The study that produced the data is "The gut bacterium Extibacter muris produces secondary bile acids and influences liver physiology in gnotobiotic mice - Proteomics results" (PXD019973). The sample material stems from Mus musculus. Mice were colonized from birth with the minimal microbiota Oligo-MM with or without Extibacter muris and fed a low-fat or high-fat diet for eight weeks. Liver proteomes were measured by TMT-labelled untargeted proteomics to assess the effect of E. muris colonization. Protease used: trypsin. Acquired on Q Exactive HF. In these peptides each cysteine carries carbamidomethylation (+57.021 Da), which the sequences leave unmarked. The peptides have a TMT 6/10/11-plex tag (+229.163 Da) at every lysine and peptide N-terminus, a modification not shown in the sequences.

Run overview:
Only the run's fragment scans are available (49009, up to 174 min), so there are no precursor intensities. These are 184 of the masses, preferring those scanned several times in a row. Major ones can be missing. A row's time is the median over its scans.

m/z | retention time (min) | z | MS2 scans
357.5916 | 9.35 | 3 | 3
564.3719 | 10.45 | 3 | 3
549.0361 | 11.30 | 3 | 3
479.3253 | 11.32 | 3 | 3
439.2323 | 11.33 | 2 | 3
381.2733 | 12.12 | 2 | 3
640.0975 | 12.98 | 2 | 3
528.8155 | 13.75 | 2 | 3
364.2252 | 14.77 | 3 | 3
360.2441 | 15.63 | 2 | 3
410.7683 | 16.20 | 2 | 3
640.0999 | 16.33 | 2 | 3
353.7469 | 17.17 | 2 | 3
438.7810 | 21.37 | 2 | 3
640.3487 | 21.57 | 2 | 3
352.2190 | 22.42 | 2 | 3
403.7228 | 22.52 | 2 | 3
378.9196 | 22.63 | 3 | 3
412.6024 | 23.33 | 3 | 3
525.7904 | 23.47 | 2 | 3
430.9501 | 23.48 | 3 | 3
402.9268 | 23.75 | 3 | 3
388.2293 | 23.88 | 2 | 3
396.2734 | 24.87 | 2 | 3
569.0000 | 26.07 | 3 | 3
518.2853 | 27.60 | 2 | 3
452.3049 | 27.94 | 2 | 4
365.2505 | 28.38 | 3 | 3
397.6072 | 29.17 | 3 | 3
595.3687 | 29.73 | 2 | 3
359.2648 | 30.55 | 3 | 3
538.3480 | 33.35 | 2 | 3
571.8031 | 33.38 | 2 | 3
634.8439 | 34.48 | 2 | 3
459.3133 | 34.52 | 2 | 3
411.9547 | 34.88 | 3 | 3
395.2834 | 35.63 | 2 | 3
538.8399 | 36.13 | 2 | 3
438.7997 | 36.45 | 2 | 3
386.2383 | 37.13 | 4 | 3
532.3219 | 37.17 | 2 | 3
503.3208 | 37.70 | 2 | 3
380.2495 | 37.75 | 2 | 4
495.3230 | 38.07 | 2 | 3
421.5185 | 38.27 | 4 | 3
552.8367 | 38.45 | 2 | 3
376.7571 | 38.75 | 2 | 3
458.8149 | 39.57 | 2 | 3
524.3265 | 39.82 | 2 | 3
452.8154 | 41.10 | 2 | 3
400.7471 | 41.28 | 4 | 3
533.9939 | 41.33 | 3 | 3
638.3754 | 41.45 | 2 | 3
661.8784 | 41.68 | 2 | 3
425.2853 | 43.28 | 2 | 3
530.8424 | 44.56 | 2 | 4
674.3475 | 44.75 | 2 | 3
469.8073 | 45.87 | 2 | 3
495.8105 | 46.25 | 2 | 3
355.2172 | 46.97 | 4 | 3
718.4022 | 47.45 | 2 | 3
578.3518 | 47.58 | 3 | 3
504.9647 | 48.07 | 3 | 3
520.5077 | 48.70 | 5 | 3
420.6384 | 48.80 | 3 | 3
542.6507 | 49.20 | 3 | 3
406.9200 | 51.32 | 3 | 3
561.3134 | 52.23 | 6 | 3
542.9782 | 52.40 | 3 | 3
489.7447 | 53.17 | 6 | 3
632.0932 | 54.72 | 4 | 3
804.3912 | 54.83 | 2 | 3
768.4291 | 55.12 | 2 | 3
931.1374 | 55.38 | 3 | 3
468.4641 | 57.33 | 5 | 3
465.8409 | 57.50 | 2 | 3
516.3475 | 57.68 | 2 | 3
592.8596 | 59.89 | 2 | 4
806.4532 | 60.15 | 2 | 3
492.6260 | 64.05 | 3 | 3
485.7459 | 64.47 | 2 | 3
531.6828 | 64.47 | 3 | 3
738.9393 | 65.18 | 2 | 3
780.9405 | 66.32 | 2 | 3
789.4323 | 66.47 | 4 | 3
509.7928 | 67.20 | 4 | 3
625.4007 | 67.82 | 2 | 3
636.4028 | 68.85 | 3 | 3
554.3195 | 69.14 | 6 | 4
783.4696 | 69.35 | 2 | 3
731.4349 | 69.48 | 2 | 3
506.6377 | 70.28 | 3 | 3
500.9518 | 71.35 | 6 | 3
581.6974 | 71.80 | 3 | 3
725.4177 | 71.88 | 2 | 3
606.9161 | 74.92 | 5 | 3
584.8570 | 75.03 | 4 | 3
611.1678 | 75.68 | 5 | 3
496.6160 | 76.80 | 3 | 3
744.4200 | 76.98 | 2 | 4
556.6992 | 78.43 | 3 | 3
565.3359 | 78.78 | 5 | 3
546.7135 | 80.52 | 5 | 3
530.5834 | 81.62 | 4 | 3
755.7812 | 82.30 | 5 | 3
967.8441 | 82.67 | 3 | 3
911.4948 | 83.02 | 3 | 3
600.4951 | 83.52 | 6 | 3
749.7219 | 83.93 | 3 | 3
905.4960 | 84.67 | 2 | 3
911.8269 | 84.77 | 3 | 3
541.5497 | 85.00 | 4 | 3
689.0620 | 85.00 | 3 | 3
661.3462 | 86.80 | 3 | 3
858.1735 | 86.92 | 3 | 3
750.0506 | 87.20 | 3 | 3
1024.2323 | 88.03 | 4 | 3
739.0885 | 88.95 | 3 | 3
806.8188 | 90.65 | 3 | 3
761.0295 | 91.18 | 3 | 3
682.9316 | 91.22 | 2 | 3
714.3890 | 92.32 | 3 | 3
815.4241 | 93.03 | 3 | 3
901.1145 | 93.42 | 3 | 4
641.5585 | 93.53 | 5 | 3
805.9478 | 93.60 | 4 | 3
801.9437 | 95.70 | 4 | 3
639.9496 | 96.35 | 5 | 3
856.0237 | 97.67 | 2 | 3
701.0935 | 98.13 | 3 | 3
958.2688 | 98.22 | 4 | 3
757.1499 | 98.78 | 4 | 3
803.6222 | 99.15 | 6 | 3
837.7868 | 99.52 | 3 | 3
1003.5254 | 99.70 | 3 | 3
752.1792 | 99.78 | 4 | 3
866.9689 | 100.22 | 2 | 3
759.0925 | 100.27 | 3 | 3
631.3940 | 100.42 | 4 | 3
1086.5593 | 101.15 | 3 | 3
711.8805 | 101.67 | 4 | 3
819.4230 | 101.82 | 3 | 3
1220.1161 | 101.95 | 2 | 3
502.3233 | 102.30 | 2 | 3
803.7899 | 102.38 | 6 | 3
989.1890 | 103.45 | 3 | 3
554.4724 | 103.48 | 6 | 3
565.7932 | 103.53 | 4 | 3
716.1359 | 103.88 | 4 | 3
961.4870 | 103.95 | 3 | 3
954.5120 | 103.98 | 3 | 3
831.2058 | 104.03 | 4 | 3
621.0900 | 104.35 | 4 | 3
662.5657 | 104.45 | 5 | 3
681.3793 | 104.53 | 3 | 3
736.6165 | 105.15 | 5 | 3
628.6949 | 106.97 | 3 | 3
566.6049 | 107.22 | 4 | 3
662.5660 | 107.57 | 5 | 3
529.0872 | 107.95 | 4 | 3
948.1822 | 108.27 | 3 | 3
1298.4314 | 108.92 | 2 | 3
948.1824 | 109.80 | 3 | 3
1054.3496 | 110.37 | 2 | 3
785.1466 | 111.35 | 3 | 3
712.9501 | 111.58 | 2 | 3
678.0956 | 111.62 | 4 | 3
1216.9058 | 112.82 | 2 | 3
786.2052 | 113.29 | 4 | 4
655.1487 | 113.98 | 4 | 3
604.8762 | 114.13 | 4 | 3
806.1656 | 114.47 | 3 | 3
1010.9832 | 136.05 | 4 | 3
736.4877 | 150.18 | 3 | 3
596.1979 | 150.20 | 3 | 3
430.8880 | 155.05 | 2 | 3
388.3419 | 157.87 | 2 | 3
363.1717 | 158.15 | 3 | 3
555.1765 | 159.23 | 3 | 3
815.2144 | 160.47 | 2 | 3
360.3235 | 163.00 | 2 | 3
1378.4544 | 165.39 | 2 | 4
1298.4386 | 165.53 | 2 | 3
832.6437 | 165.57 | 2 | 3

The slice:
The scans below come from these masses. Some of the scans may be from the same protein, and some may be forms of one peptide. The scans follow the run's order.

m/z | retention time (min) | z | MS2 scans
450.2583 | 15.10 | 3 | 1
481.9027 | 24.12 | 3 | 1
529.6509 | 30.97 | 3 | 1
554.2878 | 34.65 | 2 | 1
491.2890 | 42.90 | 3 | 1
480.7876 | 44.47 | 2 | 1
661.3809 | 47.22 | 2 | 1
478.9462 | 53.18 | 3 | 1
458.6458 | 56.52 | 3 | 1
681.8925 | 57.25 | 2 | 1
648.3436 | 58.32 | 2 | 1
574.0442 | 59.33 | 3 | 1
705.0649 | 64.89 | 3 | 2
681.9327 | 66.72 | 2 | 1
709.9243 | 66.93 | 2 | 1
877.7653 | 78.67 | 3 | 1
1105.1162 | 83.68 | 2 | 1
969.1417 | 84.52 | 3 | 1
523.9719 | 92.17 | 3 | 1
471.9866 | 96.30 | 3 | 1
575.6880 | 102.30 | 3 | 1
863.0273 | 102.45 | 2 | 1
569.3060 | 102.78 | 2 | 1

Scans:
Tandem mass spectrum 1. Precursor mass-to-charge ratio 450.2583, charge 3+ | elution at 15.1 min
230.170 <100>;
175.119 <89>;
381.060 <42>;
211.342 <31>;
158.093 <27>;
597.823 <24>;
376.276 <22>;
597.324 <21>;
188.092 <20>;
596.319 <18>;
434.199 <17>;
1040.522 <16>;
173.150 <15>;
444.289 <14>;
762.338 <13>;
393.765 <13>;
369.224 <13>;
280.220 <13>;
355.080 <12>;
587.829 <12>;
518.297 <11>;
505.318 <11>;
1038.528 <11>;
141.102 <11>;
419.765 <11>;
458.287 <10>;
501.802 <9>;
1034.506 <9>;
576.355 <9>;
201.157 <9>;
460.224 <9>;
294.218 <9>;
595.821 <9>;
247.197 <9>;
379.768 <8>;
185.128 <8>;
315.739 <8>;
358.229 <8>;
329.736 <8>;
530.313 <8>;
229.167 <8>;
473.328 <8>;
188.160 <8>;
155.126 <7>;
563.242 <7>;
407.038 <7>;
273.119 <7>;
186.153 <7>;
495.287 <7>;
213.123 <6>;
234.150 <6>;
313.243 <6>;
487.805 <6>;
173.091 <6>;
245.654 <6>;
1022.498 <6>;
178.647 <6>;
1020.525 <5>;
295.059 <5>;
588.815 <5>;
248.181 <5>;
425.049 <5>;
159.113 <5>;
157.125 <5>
Fragment assignments:
230.170 whole tag
175.119 y1
158.093 y1-NH3
434.199 y4
762.338 y7
393.765 b3(2+)
587.829 b7(2+)
458.287 b4(2+)
501.802 b5(2+)
294.218 b1(2+)
329.736 b2(2+)
530.313 b6(2+)
563.242 y5
273.119 y2-NH3
Rank 1: KAQESGDR, probability 99%
Protein: Protein FAM25A (Fam25a, Q8CF02)

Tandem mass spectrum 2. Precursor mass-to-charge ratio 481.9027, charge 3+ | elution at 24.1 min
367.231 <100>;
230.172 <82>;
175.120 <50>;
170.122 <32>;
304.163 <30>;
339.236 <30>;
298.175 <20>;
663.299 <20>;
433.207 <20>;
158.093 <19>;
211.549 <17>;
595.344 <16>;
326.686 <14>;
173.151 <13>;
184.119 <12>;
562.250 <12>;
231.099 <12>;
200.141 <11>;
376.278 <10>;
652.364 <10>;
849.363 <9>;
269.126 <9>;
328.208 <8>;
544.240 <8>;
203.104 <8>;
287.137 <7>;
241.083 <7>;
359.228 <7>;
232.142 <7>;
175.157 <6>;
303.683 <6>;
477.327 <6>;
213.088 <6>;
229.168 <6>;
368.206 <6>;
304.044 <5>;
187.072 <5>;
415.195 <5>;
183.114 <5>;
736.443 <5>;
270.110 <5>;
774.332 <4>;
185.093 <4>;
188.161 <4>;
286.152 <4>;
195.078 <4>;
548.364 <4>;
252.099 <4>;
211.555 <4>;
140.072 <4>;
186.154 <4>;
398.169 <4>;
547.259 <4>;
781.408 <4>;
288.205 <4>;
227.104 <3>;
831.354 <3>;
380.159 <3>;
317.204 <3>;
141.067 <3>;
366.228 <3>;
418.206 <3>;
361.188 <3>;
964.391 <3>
Fragment assignments:
367.231 b1
230.172 whole tag
175.120 y1
304.163 y2
339.236 a1
298.175 b3(2+)
663.299 y5
433.207 y3
158.093 y1-NH3
595.344 b3
326.686 b4(2+)
184.119 b1(2+)
562.250 y4
231.099 int(ET)
652.364 b4
849.363 y7
544.240 y4-H2O
203.104 int(ET-CO)
287.137 y2-NH3
213.088 int(ET-H2O)
187.072 int(GE)
415.195 y3-H2O
774.332 y6-H2O
286.152 y2-H2O
781.408 b5
831.354 y7-H2O
964.391 y8
Rank 1: HLDGETEEER, probability 99%
Protein: Glutathione S-transferase Mu 1 (Gstm1, P10649)

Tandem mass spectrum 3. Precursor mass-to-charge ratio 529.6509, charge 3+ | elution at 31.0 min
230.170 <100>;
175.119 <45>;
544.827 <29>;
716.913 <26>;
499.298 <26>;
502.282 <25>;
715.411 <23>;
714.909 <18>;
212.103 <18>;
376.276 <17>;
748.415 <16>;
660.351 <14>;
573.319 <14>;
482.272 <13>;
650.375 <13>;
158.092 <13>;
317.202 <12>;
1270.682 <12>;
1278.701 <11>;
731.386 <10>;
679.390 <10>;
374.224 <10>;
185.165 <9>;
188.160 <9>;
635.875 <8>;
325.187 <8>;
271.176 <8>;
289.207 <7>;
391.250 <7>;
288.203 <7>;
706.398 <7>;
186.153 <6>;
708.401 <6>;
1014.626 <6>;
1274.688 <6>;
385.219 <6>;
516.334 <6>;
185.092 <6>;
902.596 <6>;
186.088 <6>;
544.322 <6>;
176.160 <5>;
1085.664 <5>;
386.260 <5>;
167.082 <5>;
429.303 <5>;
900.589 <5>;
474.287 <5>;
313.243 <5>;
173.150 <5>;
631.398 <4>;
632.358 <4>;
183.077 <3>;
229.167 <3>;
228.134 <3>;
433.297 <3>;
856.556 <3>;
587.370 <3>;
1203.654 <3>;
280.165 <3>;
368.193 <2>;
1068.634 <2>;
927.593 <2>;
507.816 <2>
Fragment assignments:
230.170 whole tag
175.119 y1
544.827 b7(2+)
499.298 y4
502.282 b3
212.103 int(PN)
660.351 b5
573.319 b4
482.272 y4-NH3
650.375 b9(2+)
158.092 y1-NH3
317.202 b1
731.386 b6
374.224 b2
635.875 y10(2+)
325.187 int(PNL)
271.176 y2-NH3
289.207 a1
288.203 y2
1014.626 y7
385.219 y3-NH3
516.334 int(SAK)
186.088 int(GQ)
1085.664 y8
429.303 int(AK)
474.287 a3
632.358 a5
228.134 int(NL)
856.556 y5
587.370 int(ASAK)
1068.634 y8-NH3
927.593 y6
507.816 y7(2+)
Rank 1: SGQASAKPNLR, probability 99%
Protein: Peroxisomal bifunctional enzyme (Ehhadh, Q9DBM2)

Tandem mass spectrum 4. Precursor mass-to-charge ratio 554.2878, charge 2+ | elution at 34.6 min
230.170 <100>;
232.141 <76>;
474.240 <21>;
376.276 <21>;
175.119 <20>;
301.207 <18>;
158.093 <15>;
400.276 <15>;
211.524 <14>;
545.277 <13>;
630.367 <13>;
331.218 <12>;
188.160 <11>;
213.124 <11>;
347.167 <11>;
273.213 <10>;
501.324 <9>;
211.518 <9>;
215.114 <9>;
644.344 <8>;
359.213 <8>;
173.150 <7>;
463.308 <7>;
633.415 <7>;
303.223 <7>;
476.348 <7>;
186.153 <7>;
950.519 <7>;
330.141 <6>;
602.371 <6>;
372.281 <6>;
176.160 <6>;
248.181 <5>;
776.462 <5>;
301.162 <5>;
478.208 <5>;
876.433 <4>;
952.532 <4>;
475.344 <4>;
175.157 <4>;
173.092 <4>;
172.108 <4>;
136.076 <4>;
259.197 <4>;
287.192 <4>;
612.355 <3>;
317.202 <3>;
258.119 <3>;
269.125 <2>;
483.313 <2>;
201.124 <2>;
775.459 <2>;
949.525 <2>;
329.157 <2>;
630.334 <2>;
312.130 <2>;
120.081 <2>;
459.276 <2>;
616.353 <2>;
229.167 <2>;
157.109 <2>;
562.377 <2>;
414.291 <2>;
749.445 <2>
Fragment assignments:
230.170 whole tag
232.141 y2
175.119 y1
301.207 b1
158.093 y1-NH3
400.276 b2
545.277 precursor-H2O(2+)
630.367 b4
347.167 y3
273.213 a1
501.324 b3
215.114 y2-NH3
330.141 y3-NH3
602.371 a4
372.281 a2
478.208 y4
876.433 b6
612.355 b4-H2O
483.313 b3-H2O
329.157 y3-H2O
157.109 y1-H2O
Rank 1: AVTEMN(+0.98)GR, probability 99%
Protein: Polyadenylate-binding protein 1 (Pabpc1, P29341) (or a close relative)

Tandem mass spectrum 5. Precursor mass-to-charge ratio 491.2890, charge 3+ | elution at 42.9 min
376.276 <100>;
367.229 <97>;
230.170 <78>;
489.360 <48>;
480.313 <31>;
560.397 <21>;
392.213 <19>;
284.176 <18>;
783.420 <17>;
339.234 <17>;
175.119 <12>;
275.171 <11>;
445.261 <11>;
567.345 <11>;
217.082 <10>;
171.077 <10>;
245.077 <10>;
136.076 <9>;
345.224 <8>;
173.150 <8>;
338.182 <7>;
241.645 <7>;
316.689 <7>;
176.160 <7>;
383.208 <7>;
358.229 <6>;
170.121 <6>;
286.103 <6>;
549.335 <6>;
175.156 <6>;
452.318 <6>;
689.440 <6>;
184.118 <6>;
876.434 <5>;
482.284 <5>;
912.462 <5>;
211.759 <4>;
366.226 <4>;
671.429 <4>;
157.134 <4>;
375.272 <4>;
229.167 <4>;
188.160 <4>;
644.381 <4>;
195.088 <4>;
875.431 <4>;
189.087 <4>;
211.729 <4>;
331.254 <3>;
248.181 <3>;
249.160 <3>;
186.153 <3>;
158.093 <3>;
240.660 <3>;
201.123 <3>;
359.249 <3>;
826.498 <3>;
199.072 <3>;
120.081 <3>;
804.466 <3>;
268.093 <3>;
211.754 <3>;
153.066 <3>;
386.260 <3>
Fragment assignments:
376.276 y1
367.229 b1
230.170 whole tag
489.360 y2
480.313 b2
560.397 y3
392.213 b5(2+)
284.176 b3(2+)
783.420 b5
339.234 a1
275.171 b3-H2O(2+)
567.345 b3
217.082 int(TD)
171.077 int(ST-H2O)
245.077 int(DE)
345.224 y4(2+)
383.208 b5-H2O(2+)
549.335 b3-H2O
452.318 a2
689.440 y4
184.118 b1(2+)
912.462 b6
671.429 y4-H2O
189.087 int(ST)
240.660 b2(2+)
201.123 int(IS)
359.249 y1-NH3
199.072 int(TD-H2O)
804.466 y5
Rank 1: HISTDEALK, probability 99%
Protein: Peroxisomal bifunctional enzyme (Ehhadh, Q9DBM2)

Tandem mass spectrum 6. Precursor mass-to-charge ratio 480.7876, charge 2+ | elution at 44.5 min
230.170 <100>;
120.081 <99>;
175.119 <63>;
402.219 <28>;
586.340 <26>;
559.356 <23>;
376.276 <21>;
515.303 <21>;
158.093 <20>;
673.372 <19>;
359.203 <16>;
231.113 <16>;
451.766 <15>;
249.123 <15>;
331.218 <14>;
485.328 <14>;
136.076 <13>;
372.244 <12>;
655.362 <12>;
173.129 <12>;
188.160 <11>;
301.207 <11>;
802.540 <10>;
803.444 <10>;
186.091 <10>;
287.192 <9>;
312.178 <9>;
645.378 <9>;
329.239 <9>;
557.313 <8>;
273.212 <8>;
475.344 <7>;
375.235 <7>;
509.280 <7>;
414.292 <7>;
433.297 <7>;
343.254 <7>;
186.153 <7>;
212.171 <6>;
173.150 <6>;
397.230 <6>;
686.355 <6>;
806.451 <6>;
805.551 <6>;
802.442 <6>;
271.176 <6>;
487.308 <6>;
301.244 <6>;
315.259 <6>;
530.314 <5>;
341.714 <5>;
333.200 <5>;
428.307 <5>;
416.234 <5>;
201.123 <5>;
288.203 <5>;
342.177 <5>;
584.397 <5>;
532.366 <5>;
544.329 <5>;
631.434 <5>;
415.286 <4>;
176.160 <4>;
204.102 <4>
Fragment assignments:
230.170 whole tag
175.119 y1
402.219 b2
586.340 b4
559.356 y5
515.303 b3
158.093 y1-NH3
673.372 b5
655.362 b5-H2O
287.192 b1
645.378 a5
375.235 y3
271.176 y2-NH3
487.308 a3
288.203 y2
Rank 1: GDLASIR, probability 99%
Protein: Fatty acid synthase (Fasn, P19096)

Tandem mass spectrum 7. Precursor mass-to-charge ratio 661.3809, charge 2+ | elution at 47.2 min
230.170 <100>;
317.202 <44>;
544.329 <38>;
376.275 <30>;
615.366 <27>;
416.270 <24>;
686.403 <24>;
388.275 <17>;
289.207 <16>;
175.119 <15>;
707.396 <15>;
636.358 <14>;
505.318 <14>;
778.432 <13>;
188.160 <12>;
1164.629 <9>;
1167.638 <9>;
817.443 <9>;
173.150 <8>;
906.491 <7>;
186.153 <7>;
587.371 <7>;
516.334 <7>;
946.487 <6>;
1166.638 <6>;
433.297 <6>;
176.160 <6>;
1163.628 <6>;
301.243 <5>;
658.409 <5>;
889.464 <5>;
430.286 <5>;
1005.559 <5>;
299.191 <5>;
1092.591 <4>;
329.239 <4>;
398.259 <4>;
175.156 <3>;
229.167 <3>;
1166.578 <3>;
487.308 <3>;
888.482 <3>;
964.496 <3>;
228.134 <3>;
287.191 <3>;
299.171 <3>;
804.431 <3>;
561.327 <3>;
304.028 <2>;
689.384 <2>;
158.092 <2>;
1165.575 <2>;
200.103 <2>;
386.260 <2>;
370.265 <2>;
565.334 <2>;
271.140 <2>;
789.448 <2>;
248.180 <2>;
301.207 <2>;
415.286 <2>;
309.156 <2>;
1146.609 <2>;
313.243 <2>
Fragment assignments:
230.170 whole tag
317.202 b1
544.329 b3
376.275 y1
615.366 b4
416.270 b2
686.403 b5
388.275 a2
289.207 a1
707.396 y4
636.358 y3
505.318 y2
778.432 y5
817.443 b6
906.491 y6
587.371 a4
516.334 a3
946.487 b7
658.409 a5
889.464 y6-NH3
1005.559 y7
398.259 b2-H2O
487.308 y2-H2O
888.482 y6-H2O
228.134 int(VQ)
299.171 int(VQA)
689.384 y4-H2O
200.103 int(QA)
271.140 int(QAA)
789.448 a6
Rank 1: SVQAAMEK, probability 99%
Protein: Delta(3,5)-Delta(2,4)-dienoyl-CoA isomerase, mitochondrial (Ech1, O35459)

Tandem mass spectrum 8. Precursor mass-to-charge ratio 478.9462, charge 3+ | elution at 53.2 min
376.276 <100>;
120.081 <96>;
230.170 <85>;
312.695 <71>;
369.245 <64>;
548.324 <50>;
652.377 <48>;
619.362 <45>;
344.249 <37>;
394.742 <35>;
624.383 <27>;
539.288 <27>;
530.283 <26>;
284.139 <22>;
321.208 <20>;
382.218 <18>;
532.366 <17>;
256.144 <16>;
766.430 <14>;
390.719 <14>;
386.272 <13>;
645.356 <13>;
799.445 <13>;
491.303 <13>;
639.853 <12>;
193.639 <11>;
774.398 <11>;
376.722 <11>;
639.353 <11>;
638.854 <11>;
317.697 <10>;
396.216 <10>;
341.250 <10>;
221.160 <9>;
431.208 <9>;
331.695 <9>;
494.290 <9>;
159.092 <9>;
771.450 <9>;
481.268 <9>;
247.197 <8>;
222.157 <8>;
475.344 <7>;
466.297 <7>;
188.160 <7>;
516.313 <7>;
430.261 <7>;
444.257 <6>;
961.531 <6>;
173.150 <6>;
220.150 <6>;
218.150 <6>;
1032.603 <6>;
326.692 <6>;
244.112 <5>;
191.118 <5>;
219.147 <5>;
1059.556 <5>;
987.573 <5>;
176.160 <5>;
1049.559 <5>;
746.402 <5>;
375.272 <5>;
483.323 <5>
Fragment assignments:
376.276 y1
120.081 immonium F
230.170 whole tag
548.324 y3
652.377 b3-NH3
619.362 y4
530.283 b7(2+)
766.430 y5
386.272 b1
799.445 b4-NH3
491.303 y2
193.639 b1(2+)
431.208 int(PWF)
159.092 immonium W
466.297 b2-NH3
444.257 b5(2+)
326.692 b3-NH3(2+)
1059.556 b7
1049.559 y7
483.323 b2
Rank 1: RPWFAGDK, probability 99%
Protein: Glutathione S-transferase Mu 1 (Gstm1, P10649) (or a close relative)

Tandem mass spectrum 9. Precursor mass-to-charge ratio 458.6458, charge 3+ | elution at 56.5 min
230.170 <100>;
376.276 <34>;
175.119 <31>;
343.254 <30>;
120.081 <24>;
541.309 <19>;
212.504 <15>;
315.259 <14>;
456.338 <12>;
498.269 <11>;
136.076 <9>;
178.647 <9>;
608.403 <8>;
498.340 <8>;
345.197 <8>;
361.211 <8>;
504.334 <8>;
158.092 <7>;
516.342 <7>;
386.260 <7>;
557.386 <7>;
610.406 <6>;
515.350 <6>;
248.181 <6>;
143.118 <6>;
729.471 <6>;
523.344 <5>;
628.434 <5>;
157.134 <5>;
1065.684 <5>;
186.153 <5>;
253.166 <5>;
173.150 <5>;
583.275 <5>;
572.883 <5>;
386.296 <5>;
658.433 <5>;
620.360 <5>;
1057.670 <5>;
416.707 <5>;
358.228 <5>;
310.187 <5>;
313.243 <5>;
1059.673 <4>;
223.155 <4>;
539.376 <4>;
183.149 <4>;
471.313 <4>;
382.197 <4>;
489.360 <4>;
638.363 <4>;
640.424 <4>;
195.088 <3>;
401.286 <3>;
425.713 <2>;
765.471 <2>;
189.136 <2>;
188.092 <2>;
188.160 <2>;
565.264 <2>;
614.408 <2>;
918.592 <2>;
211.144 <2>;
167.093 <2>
Fragment assignments:
230.170 whole tag
175.119 y1
343.254 b1
315.259 a1
456.338 b2
158.092 y1-NH3
516.342 y7(2+)
557.386 b3
515.350 y2-NH3
729.471 b5
628.434 y3-NH3
658.433 b4
539.376 b3-H2O
640.424 b4-H2O
918.592 y6
Rank 1: LITTALKR, probability 99%
Protein: Dehydrogenase/reductase SDR family member 4 (Dhrs4, Q99LB2)

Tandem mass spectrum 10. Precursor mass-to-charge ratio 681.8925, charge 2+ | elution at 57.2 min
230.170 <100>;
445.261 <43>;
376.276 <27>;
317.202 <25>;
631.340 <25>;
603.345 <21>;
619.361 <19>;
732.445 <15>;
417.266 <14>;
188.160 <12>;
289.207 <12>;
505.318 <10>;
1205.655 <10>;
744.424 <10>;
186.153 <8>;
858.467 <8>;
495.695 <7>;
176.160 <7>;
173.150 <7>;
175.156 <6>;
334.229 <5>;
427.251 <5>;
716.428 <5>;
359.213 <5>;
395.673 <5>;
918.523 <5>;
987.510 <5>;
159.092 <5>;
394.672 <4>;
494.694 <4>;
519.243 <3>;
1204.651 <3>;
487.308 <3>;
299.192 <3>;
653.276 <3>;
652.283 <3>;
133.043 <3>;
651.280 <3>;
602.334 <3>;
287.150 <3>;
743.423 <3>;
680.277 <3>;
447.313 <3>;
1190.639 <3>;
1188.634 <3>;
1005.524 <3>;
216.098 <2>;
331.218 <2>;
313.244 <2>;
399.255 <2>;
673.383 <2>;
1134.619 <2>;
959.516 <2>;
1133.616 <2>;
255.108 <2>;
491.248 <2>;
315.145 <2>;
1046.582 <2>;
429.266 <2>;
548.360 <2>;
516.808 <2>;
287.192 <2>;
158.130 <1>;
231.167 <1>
Fragment assignments:
230.170 whole tag
445.261 b2
376.276 y1
317.202 b1
631.340 b3
603.345 a3
619.361 y3
732.445 y4
417.266 a2
289.207 a1
505.318 y2
744.424 b4
858.467 b5
427.251 b2-H2O
716.428 a4
918.523 y5
987.510 b6
159.092 immonium W
487.308 y2-H2O
602.334 y3-NH3
287.150 int(QW-CO)
673.383 precursor-NH3(2+)
959.516 a6
315.145 int(QW)
1046.582 y6
Rank 1: SQWLNEK, probability 99%
Protein: Glutathione S-transferase Mu 1 (Gstm1, P10649) (or a close relative)

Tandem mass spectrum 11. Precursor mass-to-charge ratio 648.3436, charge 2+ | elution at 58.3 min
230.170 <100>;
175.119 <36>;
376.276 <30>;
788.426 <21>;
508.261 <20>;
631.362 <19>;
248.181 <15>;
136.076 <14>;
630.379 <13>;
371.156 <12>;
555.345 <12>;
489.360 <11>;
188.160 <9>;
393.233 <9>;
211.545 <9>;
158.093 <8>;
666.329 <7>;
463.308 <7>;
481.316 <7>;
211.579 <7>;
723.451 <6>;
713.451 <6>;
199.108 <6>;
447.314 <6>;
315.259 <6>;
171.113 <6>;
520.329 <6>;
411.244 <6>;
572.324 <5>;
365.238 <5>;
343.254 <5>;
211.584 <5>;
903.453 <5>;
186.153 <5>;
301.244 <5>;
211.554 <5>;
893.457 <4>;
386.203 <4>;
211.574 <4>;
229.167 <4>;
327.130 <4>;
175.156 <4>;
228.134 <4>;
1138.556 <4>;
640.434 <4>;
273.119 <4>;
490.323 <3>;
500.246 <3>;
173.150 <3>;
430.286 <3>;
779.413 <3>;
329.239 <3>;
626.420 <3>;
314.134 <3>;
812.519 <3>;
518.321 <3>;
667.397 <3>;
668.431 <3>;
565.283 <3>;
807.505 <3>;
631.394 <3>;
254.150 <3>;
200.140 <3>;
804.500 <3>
Fragment assignments:
230.170 whole tag
175.119 y1
788.426 y7
508.261 b2
136.076 immonium Y
393.233 b1
158.093 y1-NH3
666.329 b4
365.238 a1
903.453 y8
893.457 b6
386.203 y3-NH3
273.119 y2-NH3
500.246 y4-NH3
779.413 b5
565.283 b3
Rank 1: YN(+0.98)GTLNLDR, probability 99%
Protein: Fatty acid synthase (Fasn, P19096)

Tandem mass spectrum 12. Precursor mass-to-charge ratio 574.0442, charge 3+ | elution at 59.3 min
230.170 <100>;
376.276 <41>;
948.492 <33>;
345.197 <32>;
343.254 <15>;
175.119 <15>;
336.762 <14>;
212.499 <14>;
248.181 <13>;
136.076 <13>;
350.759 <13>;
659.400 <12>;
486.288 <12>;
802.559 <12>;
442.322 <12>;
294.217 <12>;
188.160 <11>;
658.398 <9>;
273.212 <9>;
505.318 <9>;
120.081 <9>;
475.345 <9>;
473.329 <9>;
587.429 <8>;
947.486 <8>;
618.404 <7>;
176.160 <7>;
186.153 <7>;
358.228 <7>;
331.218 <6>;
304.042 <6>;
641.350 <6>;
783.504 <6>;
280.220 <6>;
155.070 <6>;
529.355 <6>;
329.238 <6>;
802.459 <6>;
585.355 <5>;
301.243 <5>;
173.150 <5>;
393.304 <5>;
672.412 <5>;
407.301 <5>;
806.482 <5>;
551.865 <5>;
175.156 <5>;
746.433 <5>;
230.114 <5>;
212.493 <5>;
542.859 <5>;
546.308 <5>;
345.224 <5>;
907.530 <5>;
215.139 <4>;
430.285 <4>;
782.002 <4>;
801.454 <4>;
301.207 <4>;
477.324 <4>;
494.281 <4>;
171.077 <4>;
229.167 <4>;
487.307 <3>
Fragment assignments:
230.170 whole tag
376.276 y1
350.759 b2(2+)
294.217 b1(2+)
505.318 y2
587.429 b1
618.404 y3
407.301 b3(2+)
806.482 y5
551.865 b6(2+)
542.859 b6-H2O(2+)
907.530 y6
487.307 y2-H2O
Rank 1: KIITSTLEK, probability 99%
Protein: Peroxisomal bifunctional enzyme (Ehhadh, Q9DBM2)

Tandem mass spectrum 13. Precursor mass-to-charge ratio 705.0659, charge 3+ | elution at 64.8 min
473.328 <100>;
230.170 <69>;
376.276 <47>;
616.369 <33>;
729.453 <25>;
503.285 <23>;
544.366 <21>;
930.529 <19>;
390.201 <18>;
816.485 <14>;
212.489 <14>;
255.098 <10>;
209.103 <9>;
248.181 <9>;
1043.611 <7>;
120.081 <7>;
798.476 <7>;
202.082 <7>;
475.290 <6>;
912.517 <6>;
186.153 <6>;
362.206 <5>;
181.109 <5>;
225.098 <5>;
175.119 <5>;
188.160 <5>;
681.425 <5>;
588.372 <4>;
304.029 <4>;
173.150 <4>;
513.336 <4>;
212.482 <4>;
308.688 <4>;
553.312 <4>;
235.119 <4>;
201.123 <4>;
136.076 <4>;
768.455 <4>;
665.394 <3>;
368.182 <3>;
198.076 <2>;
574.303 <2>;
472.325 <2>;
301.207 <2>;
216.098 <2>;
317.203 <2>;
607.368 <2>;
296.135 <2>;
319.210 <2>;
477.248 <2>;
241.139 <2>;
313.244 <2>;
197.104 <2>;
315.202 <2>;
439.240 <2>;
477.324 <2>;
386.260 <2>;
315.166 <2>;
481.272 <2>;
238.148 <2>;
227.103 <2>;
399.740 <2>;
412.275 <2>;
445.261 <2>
Fragment assignments:
473.328 y2
230.170 whole tag
376.276 y1
616.369 b3
729.453 b4
503.285 b2
544.366 y3
930.529 b6
390.201 b1
816.485 b5
209.103 int(HA)
1043.611 b7
798.476 b5-H2O
202.082 int(SN)
475.290 a2
912.517 b6-H2O
362.206 a1
181.109 int(HA-CO)
225.098 int(SH)
681.425 y4
588.372 a3
201.123 int(LS)
768.455 y5
216.098 int(NT)
296.135 int(SHA)
197.104 int(SH-CO)
315.166 int(LSN)
Rank 1: CILLSNLSNTSHAPK, probability 99%
Protein: Fatty acid synthase (Fasn, P19096)

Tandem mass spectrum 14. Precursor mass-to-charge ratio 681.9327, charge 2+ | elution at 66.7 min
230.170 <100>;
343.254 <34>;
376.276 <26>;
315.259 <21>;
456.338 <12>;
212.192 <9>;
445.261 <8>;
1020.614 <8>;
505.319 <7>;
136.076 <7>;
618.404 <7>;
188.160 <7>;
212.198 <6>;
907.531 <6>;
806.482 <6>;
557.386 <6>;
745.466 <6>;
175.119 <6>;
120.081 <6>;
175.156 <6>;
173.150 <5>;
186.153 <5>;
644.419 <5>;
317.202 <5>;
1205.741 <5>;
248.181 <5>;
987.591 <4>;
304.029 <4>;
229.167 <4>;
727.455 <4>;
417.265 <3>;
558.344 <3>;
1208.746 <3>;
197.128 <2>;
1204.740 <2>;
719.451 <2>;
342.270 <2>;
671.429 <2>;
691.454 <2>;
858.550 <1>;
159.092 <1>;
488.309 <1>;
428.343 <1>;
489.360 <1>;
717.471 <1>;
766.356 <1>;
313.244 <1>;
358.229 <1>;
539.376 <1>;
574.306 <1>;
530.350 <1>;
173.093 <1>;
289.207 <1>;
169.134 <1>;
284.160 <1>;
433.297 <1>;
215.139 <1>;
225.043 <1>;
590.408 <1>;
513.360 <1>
Compared with scan 12, this peptide measures about 357.26 Da lighter. Shared peaks include that scan's y1, y2, y3, y5 and y6.
Fragment assignments:
230.170 whole tag
343.254 b1
376.276 y1
315.259 a1
456.338 b2
445.261 y6-H2O(2+)
1020.614 y7
505.319 y2
618.404 y3
907.531 y6
806.482 y5
557.386 b3
745.466 b5
644.419 b4
987.591 b7
727.455 b5-H2O
197.128 int(IT-H2O)
719.451 y4
858.550 b6
428.343 a2
717.471 a5
539.376 b3-H2O
215.139 int(IT)
Rank 1: IITSTLEK, probability 99%
Protein: Peroxisomal bifunctional enzyme (Ehhadh, Q9DBM2)

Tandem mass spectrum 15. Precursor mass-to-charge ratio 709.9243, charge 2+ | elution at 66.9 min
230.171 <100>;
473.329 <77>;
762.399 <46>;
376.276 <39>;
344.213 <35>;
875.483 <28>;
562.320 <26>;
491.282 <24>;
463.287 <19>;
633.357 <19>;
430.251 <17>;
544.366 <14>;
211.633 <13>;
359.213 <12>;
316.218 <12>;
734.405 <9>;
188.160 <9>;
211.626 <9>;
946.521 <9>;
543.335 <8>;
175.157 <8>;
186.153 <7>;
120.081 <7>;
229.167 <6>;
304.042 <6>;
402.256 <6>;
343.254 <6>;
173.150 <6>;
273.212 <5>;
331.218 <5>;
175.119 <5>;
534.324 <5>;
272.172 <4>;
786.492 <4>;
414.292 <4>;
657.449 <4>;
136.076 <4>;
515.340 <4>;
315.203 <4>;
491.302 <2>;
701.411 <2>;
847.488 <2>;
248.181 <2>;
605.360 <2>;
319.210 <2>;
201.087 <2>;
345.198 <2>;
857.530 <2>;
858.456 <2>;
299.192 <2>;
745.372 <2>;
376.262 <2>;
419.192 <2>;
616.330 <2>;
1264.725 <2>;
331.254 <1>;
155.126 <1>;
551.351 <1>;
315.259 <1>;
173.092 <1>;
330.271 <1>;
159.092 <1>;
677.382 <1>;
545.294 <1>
Fragment assignments:
230.171 whole tag
473.329 y2
762.399 b5
376.276 y1
344.213 b1
875.483 b6
562.320 b3
491.282 b2
463.287 a2
633.357 b4
544.366 y3
316.218 a1
734.405 a5
946.521 b7
120.081 immonium F
534.324 a3
786.492 y5
657.449 y4
701.411 precursor-NH3(2+)
847.488 a6
605.360 a4
201.087 int(AE)
857.530 y6
858.456 b6-NH3
745.372 b5-NH3
419.192 int(FAAE)
616.330 b4-NH3
173.092 int(AE-CO)
545.294 b3-NH3
Rank 1: NFAAELAPK, probability 99%
Protein: Dehydrogenase/reductase SDR family member 4 (Dhrs4, Q99LB2)

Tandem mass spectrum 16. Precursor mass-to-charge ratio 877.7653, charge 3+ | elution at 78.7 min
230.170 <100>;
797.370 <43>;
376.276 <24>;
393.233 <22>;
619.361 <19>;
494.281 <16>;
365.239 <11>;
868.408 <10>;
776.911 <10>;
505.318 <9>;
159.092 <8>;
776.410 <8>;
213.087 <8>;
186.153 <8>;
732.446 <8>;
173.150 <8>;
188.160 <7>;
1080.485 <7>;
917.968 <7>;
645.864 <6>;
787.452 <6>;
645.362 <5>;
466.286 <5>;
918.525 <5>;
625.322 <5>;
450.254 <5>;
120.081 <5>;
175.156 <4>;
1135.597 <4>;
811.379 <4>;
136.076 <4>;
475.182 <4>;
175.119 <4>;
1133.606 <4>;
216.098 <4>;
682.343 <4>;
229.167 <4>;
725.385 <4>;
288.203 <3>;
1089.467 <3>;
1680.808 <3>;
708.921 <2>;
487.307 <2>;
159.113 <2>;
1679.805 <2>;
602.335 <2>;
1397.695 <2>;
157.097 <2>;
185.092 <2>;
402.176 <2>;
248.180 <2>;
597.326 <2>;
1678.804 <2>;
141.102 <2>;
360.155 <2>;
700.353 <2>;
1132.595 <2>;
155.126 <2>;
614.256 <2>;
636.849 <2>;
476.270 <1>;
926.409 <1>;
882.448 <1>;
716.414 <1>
Compared with scan 10, this peptide measures about 1268.50 Da heavier. Shared peaks include that scan's y1, y2, y3, y4 and y5.
Fragment assignments:
230.170 whole tag
797.370 b5
376.276 y1
393.233 b1
619.361 y3
494.281 b2
365.239 a1
868.408 b6
776.911 y10(2+) 13C
505.318 y2
159.092 immonium W
776.410 y10(2+)
213.087 int(PD)
732.446 y4
1080.485 b8
917.968 y13(2+)
645.864 y8(2+) 13C
645.362 y8(2+)
466.286 a2
918.525 y5
625.322 b3
120.081 immonium F
136.076 immonium Y
475.182 int(PDFD)
1133.606 y7
216.098 int(SQ)
682.343 b4
487.307 y2-H2O
602.335 y3-NH3
185.092 int(PD-CO)
402.176 int(SQW)
597.326 a3
360.155 int(PDF)
636.849 y8-NH3(2+)
476.270 b2-H2O
882.448 y12(2+)
Rank 1: YTMGDAPDFDRSQWLNEK, probability 99%
Protein: Glutathione S-transferase Mu 1 (Gstm1, P10649)

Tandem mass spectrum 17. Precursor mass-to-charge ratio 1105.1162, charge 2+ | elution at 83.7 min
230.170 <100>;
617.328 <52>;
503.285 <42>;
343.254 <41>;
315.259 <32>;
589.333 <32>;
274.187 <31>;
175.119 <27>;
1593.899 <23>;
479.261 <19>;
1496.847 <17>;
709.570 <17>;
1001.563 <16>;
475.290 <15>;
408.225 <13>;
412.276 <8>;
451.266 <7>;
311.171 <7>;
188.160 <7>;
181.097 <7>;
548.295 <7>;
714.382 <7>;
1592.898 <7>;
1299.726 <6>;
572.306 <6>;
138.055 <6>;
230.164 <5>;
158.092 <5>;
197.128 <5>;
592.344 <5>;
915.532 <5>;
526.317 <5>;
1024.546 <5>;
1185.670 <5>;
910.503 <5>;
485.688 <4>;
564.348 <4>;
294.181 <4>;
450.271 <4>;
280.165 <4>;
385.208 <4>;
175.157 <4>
Fragment assignments:
230.170 whole tag
617.328 b3
503.285 b2
343.254 b1
315.259 a1
589.333 a3
274.187 y2
175.119 y1
479.261 int(PPVNA)
1001.563 y9
475.290 a2
408.225 int(NPPV)
311.171 int(PVN)
714.382 b4
1299.726 y12
158.092 y1-NH3
197.128 int(PV)
592.344 int(PPVNAI)
1024.546 b7
910.503 b6
294.181 int(PPV)
385.208 int(SPTV)
Rank 1: LCNPPVNAISPTVITEVR, probability 99%
Protein: Peroxisomal bifunctional enzyme (Ehhadh, Q9DBM2)

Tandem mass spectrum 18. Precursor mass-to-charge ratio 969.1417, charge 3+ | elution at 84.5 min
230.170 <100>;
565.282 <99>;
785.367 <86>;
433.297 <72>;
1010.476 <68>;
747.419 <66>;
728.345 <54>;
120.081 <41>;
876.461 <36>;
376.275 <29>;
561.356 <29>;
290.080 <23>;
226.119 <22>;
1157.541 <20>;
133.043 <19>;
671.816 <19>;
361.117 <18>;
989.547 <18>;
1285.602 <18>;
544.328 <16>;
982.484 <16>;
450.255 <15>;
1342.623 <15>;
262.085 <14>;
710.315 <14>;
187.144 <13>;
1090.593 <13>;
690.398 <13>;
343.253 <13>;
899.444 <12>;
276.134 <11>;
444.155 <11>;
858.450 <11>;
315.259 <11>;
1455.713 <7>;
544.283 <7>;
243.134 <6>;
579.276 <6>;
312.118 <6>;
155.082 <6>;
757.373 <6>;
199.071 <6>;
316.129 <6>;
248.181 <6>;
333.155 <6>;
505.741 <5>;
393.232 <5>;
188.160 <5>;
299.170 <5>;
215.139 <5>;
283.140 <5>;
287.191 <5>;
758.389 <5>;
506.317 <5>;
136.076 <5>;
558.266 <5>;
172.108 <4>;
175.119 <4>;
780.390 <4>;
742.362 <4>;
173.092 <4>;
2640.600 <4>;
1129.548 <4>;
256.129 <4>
Fragment assignments:
230.170 whole tag
565.282 b3
785.367 b5
433.297 y2
1010.476 b7
747.419 y5
728.345 b4
120.081 immonium F
876.461 y6
376.275 y1
561.356 y3
290.080 int(CE)
226.119 int(PQ)
1157.541 b8
133.043 immonium C(cam)
361.117 int(CEA)
989.547 y7
1285.602 b9
544.328 y3-NH3
982.484 a7
450.255 b2
1342.623 b10
262.085 int(CE-CO)
187.144 int(TL-CO)
1090.593 y8
690.398 y4
276.134 int(QF)
858.450 y6-H2O
1455.713 b11
243.134 int(LE)
155.082 int(GP)
757.373 a5
333.155 int(FQG)
299.170 int(QGI)
215.139 int(TL)
283.140 int(GPQ)
287.191 b1
136.076 immonium Y
558.266 int(PQFQG)
173.092 int(AT)
1129.548 a8
Rank 1: GYDYGPQFQGICEATLEGEQGK, probability 99%
Protein: Fatty acid synthase (Fasn, P19096)

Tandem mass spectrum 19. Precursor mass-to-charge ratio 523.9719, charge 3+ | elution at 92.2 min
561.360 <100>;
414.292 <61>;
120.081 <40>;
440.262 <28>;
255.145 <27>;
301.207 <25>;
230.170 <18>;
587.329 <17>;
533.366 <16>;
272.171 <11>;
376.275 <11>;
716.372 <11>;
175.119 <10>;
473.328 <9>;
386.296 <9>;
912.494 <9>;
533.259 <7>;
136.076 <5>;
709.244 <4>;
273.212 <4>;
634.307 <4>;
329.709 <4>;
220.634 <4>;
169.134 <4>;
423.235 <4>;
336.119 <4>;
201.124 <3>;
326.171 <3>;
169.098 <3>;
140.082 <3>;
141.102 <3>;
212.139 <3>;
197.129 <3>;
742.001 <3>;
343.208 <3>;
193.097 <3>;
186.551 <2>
Fragment assignments:
561.360 b3
414.292 b2
120.081 immonium F
440.262 y4
255.145 y2-NH3
301.207 b1
230.170 whole tag
587.329 y5
533.366 a3
272.171 y2
716.372 y6
175.119 y1
386.296 a2
912.494 y8
273.212 a1
220.634 y4(2+)
169.134 int(PV-CO)
423.235 y4-NH3
326.171 int(PVE)
169.098 int(PA)
141.102 int(PA-CO)
197.129 int(PV)
343.208 y3
Rank 1: ALFPPVEFPAPR, probability 99%
Protein: Fatty acid synthase (Fasn, P19096)

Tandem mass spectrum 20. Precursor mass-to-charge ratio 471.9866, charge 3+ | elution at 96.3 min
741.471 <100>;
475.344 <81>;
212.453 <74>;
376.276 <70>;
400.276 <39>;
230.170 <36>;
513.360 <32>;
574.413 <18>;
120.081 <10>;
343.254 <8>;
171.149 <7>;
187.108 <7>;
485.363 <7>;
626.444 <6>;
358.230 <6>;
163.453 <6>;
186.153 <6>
Fragment assignments:
741.471 b5
475.344 y2
376.276 y1
400.276 b2
230.170 whole tag
513.360 b3
574.413 y3
343.254 b1
485.363 a3
626.444 b4
Rank 1: LGILDVVVK, probability 99%
Protein: Peroxisomal bifunctional enzyme (Ehhadh, Q9DBM2)

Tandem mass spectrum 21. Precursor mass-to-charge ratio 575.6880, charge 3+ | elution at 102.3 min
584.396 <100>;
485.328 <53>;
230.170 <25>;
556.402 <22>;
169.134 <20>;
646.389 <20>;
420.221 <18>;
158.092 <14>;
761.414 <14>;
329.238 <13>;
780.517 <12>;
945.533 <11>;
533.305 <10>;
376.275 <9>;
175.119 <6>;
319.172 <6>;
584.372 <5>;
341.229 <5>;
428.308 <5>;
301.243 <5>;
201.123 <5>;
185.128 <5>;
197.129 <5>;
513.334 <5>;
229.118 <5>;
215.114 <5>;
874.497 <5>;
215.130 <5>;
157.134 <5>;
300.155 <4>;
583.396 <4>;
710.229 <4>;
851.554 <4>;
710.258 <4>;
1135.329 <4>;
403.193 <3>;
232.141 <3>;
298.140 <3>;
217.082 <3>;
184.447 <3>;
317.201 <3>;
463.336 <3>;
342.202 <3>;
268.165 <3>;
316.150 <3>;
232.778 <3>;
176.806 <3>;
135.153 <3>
Fragment assignments:
584.396 b4
485.328 b3
230.170 whole tag
556.402 a4
169.134 int(VP-CO)
646.389 y6
420.221 y4
158.092 y1-NH3
761.414 y7
329.238 b1
780.517 b6
945.533 y9
533.305 y5
175.119 y1
319.172 y3
428.308 b2
301.243 a1
201.123 int(LD-CO)
185.128 int(AL)
197.129 int(VP)
229.118 int(LD)
215.114 y2-NH3
874.497 y8
157.134 int(AL-CO)
300.155 int(ALD)
851.554 b7
403.193 y4-NH3
232.141 y2
342.202 int(LDL)
268.165 int(PVA)
Rank 1: VVGVPVALDLITSGR, probability 99%
Protein: Peroxisomal bifunctional enzyme (Ehhadh, Q9DBM2)

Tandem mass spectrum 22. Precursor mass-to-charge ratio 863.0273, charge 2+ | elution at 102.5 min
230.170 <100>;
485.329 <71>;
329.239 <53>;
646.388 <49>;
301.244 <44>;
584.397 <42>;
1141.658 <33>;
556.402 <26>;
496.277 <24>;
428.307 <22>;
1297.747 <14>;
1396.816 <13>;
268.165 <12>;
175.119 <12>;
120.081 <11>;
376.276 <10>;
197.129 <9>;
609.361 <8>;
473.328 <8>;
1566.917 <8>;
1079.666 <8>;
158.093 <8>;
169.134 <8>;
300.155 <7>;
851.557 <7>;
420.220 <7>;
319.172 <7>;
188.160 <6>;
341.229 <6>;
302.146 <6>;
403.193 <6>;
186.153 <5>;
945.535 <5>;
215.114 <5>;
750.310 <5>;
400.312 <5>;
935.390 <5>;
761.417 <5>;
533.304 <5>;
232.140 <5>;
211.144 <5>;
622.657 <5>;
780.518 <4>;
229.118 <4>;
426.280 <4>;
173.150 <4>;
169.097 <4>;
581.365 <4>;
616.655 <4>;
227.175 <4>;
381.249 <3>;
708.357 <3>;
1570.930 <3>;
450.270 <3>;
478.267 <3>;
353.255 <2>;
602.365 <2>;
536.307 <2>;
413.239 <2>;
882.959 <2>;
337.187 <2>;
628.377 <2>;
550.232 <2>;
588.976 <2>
The same neutral mass as scan 21, in a different charge state and at about the same time. Shared peaks include that scan's y1, y2, y3, y4, y5, y6, y7 and y9.
Fragment assignments:
230.170 whole tag
485.329 b3
329.239 b1
646.388 y6
301.244 a1
584.397 b4
1141.658 y11
556.402 a4
496.277 int(PVALD)
428.307 b2
1297.747 y13
1396.816 y14
268.165 int(PVA)
175.119 y1
197.129 int(VP)
609.361 int(PVALDL)
1079.666 b9
158.093 y1-NH3
169.134 int(VP-CO)
300.155 int(ALD)
851.557 b7
420.220 y4
319.172 y3
302.146 y3-NH3
403.193 y4-NH3
945.535 y9
215.114 y2-NH3
400.312 a2
761.417 y7
533.304 y5
232.140 y2
780.518 b6
229.118 int(LD)
227.175 int(LI)
381.249 int(PVAL)
413.239 int(ALDL)
628.377 y6-H2O
Rank 1: VVGVPVALDLITSGR, probability 99%
Protein: Peroxisomal bifunctional enzyme (Ehhadh, Q9DBM2)

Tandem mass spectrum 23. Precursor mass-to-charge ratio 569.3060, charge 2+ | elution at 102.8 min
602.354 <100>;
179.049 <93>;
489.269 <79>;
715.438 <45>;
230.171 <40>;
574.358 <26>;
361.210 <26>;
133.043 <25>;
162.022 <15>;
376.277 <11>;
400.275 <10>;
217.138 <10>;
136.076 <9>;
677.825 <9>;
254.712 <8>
Fragment assignments:
602.354 b3
179.049 y1
489.269 b2
715.438 b4
230.171 whole tag
574.358 a3
361.210 b1
133.043 immonium C(cam)
Rank 1: MQLIMLC, probability 98%
Protein: Glutathione S-transferase Mu 1 (Gstm1, P10649)

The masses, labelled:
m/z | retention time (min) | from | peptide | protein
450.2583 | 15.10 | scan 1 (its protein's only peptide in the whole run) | KAQESGDR | Fam25a (rests on one peptide)
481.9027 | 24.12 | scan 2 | HLDGETEEER | Gstm1
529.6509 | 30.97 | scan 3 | SGQASAKPNLR | Ehhadh
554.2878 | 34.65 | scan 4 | AVTEMN(+0.98)GR | Pabpc1 (or a close relative)
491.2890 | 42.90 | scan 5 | HISTDEALK | Ehhadh
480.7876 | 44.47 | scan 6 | GDLASIR | Fasn
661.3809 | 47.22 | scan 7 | SVQAAMEK | Ech1
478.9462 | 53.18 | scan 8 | RPWFAGDK | Gstm1 (or a close relative)
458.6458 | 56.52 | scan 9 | LITTALKR | Dhrs4
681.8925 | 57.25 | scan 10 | SQWLNEK | Gstm1 (or a close relative)
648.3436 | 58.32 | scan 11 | YN(+0.98)GTLNLDR | Fasn
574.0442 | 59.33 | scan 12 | KIITSTLEK | Ehhadh
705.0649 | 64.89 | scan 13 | CILLSNLSNTSHAPK | Fasn
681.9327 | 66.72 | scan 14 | IITSTLEK | Ehhadh
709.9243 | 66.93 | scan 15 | NFAAELAPK | Dhrs4
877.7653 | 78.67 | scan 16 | YTMGDAPDFDRSQWLNEK | Gstm1
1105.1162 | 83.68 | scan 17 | LCNPPVNAISPTVITEVR | Ehhadh
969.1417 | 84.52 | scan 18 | GYDYGPQFQGICEATLEGEQGK | Fasn
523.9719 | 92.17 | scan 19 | ALFPPVEFPAPR | Fasn
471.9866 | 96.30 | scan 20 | LGILDVVVK | Ehhadh
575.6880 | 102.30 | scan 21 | VVGVPVALDLITSGR | Ehhadh
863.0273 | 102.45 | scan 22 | VVGVPVALDLITSGR | Ehhadh
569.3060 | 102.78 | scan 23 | MQLIMLC | Gstm1

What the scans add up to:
- Scans 2, 8, 10, 16 and 23: 5 peptides of Glutathione S-transferase Mu 1 (Gstm1, P10649). These scans cover residues 33-50, 85-94, 109-115 and 145-152 of its 218 residues. 2 of the peptides could also come from a close relative.
- Scans 3, 5, 12, 14, 17, 20, 21 and 22: 7 peptides of Peroxisomal bifunctional enzyme (Ehhadh, Q9DBM2). These scans cover residues 16-33, 140-172, 336-344 and 349-359 of its 718 residues.
- Scans 6, 11, 13, 18 and 19: 5 peptides of Fatty acid synthase (Fasn, P19096). These scans cover residues 814-825, 999-1020, 1464-1478, 1532-1538 and 1989-1997 of its 2504 residues.
- Scans 9 and 15: 2 peptides of Dehydrogenase/reductase SDR family member 4 (Dhrs4, Q99LB2). These scans cover residues 100-107 and 196-204 of its 279 residues.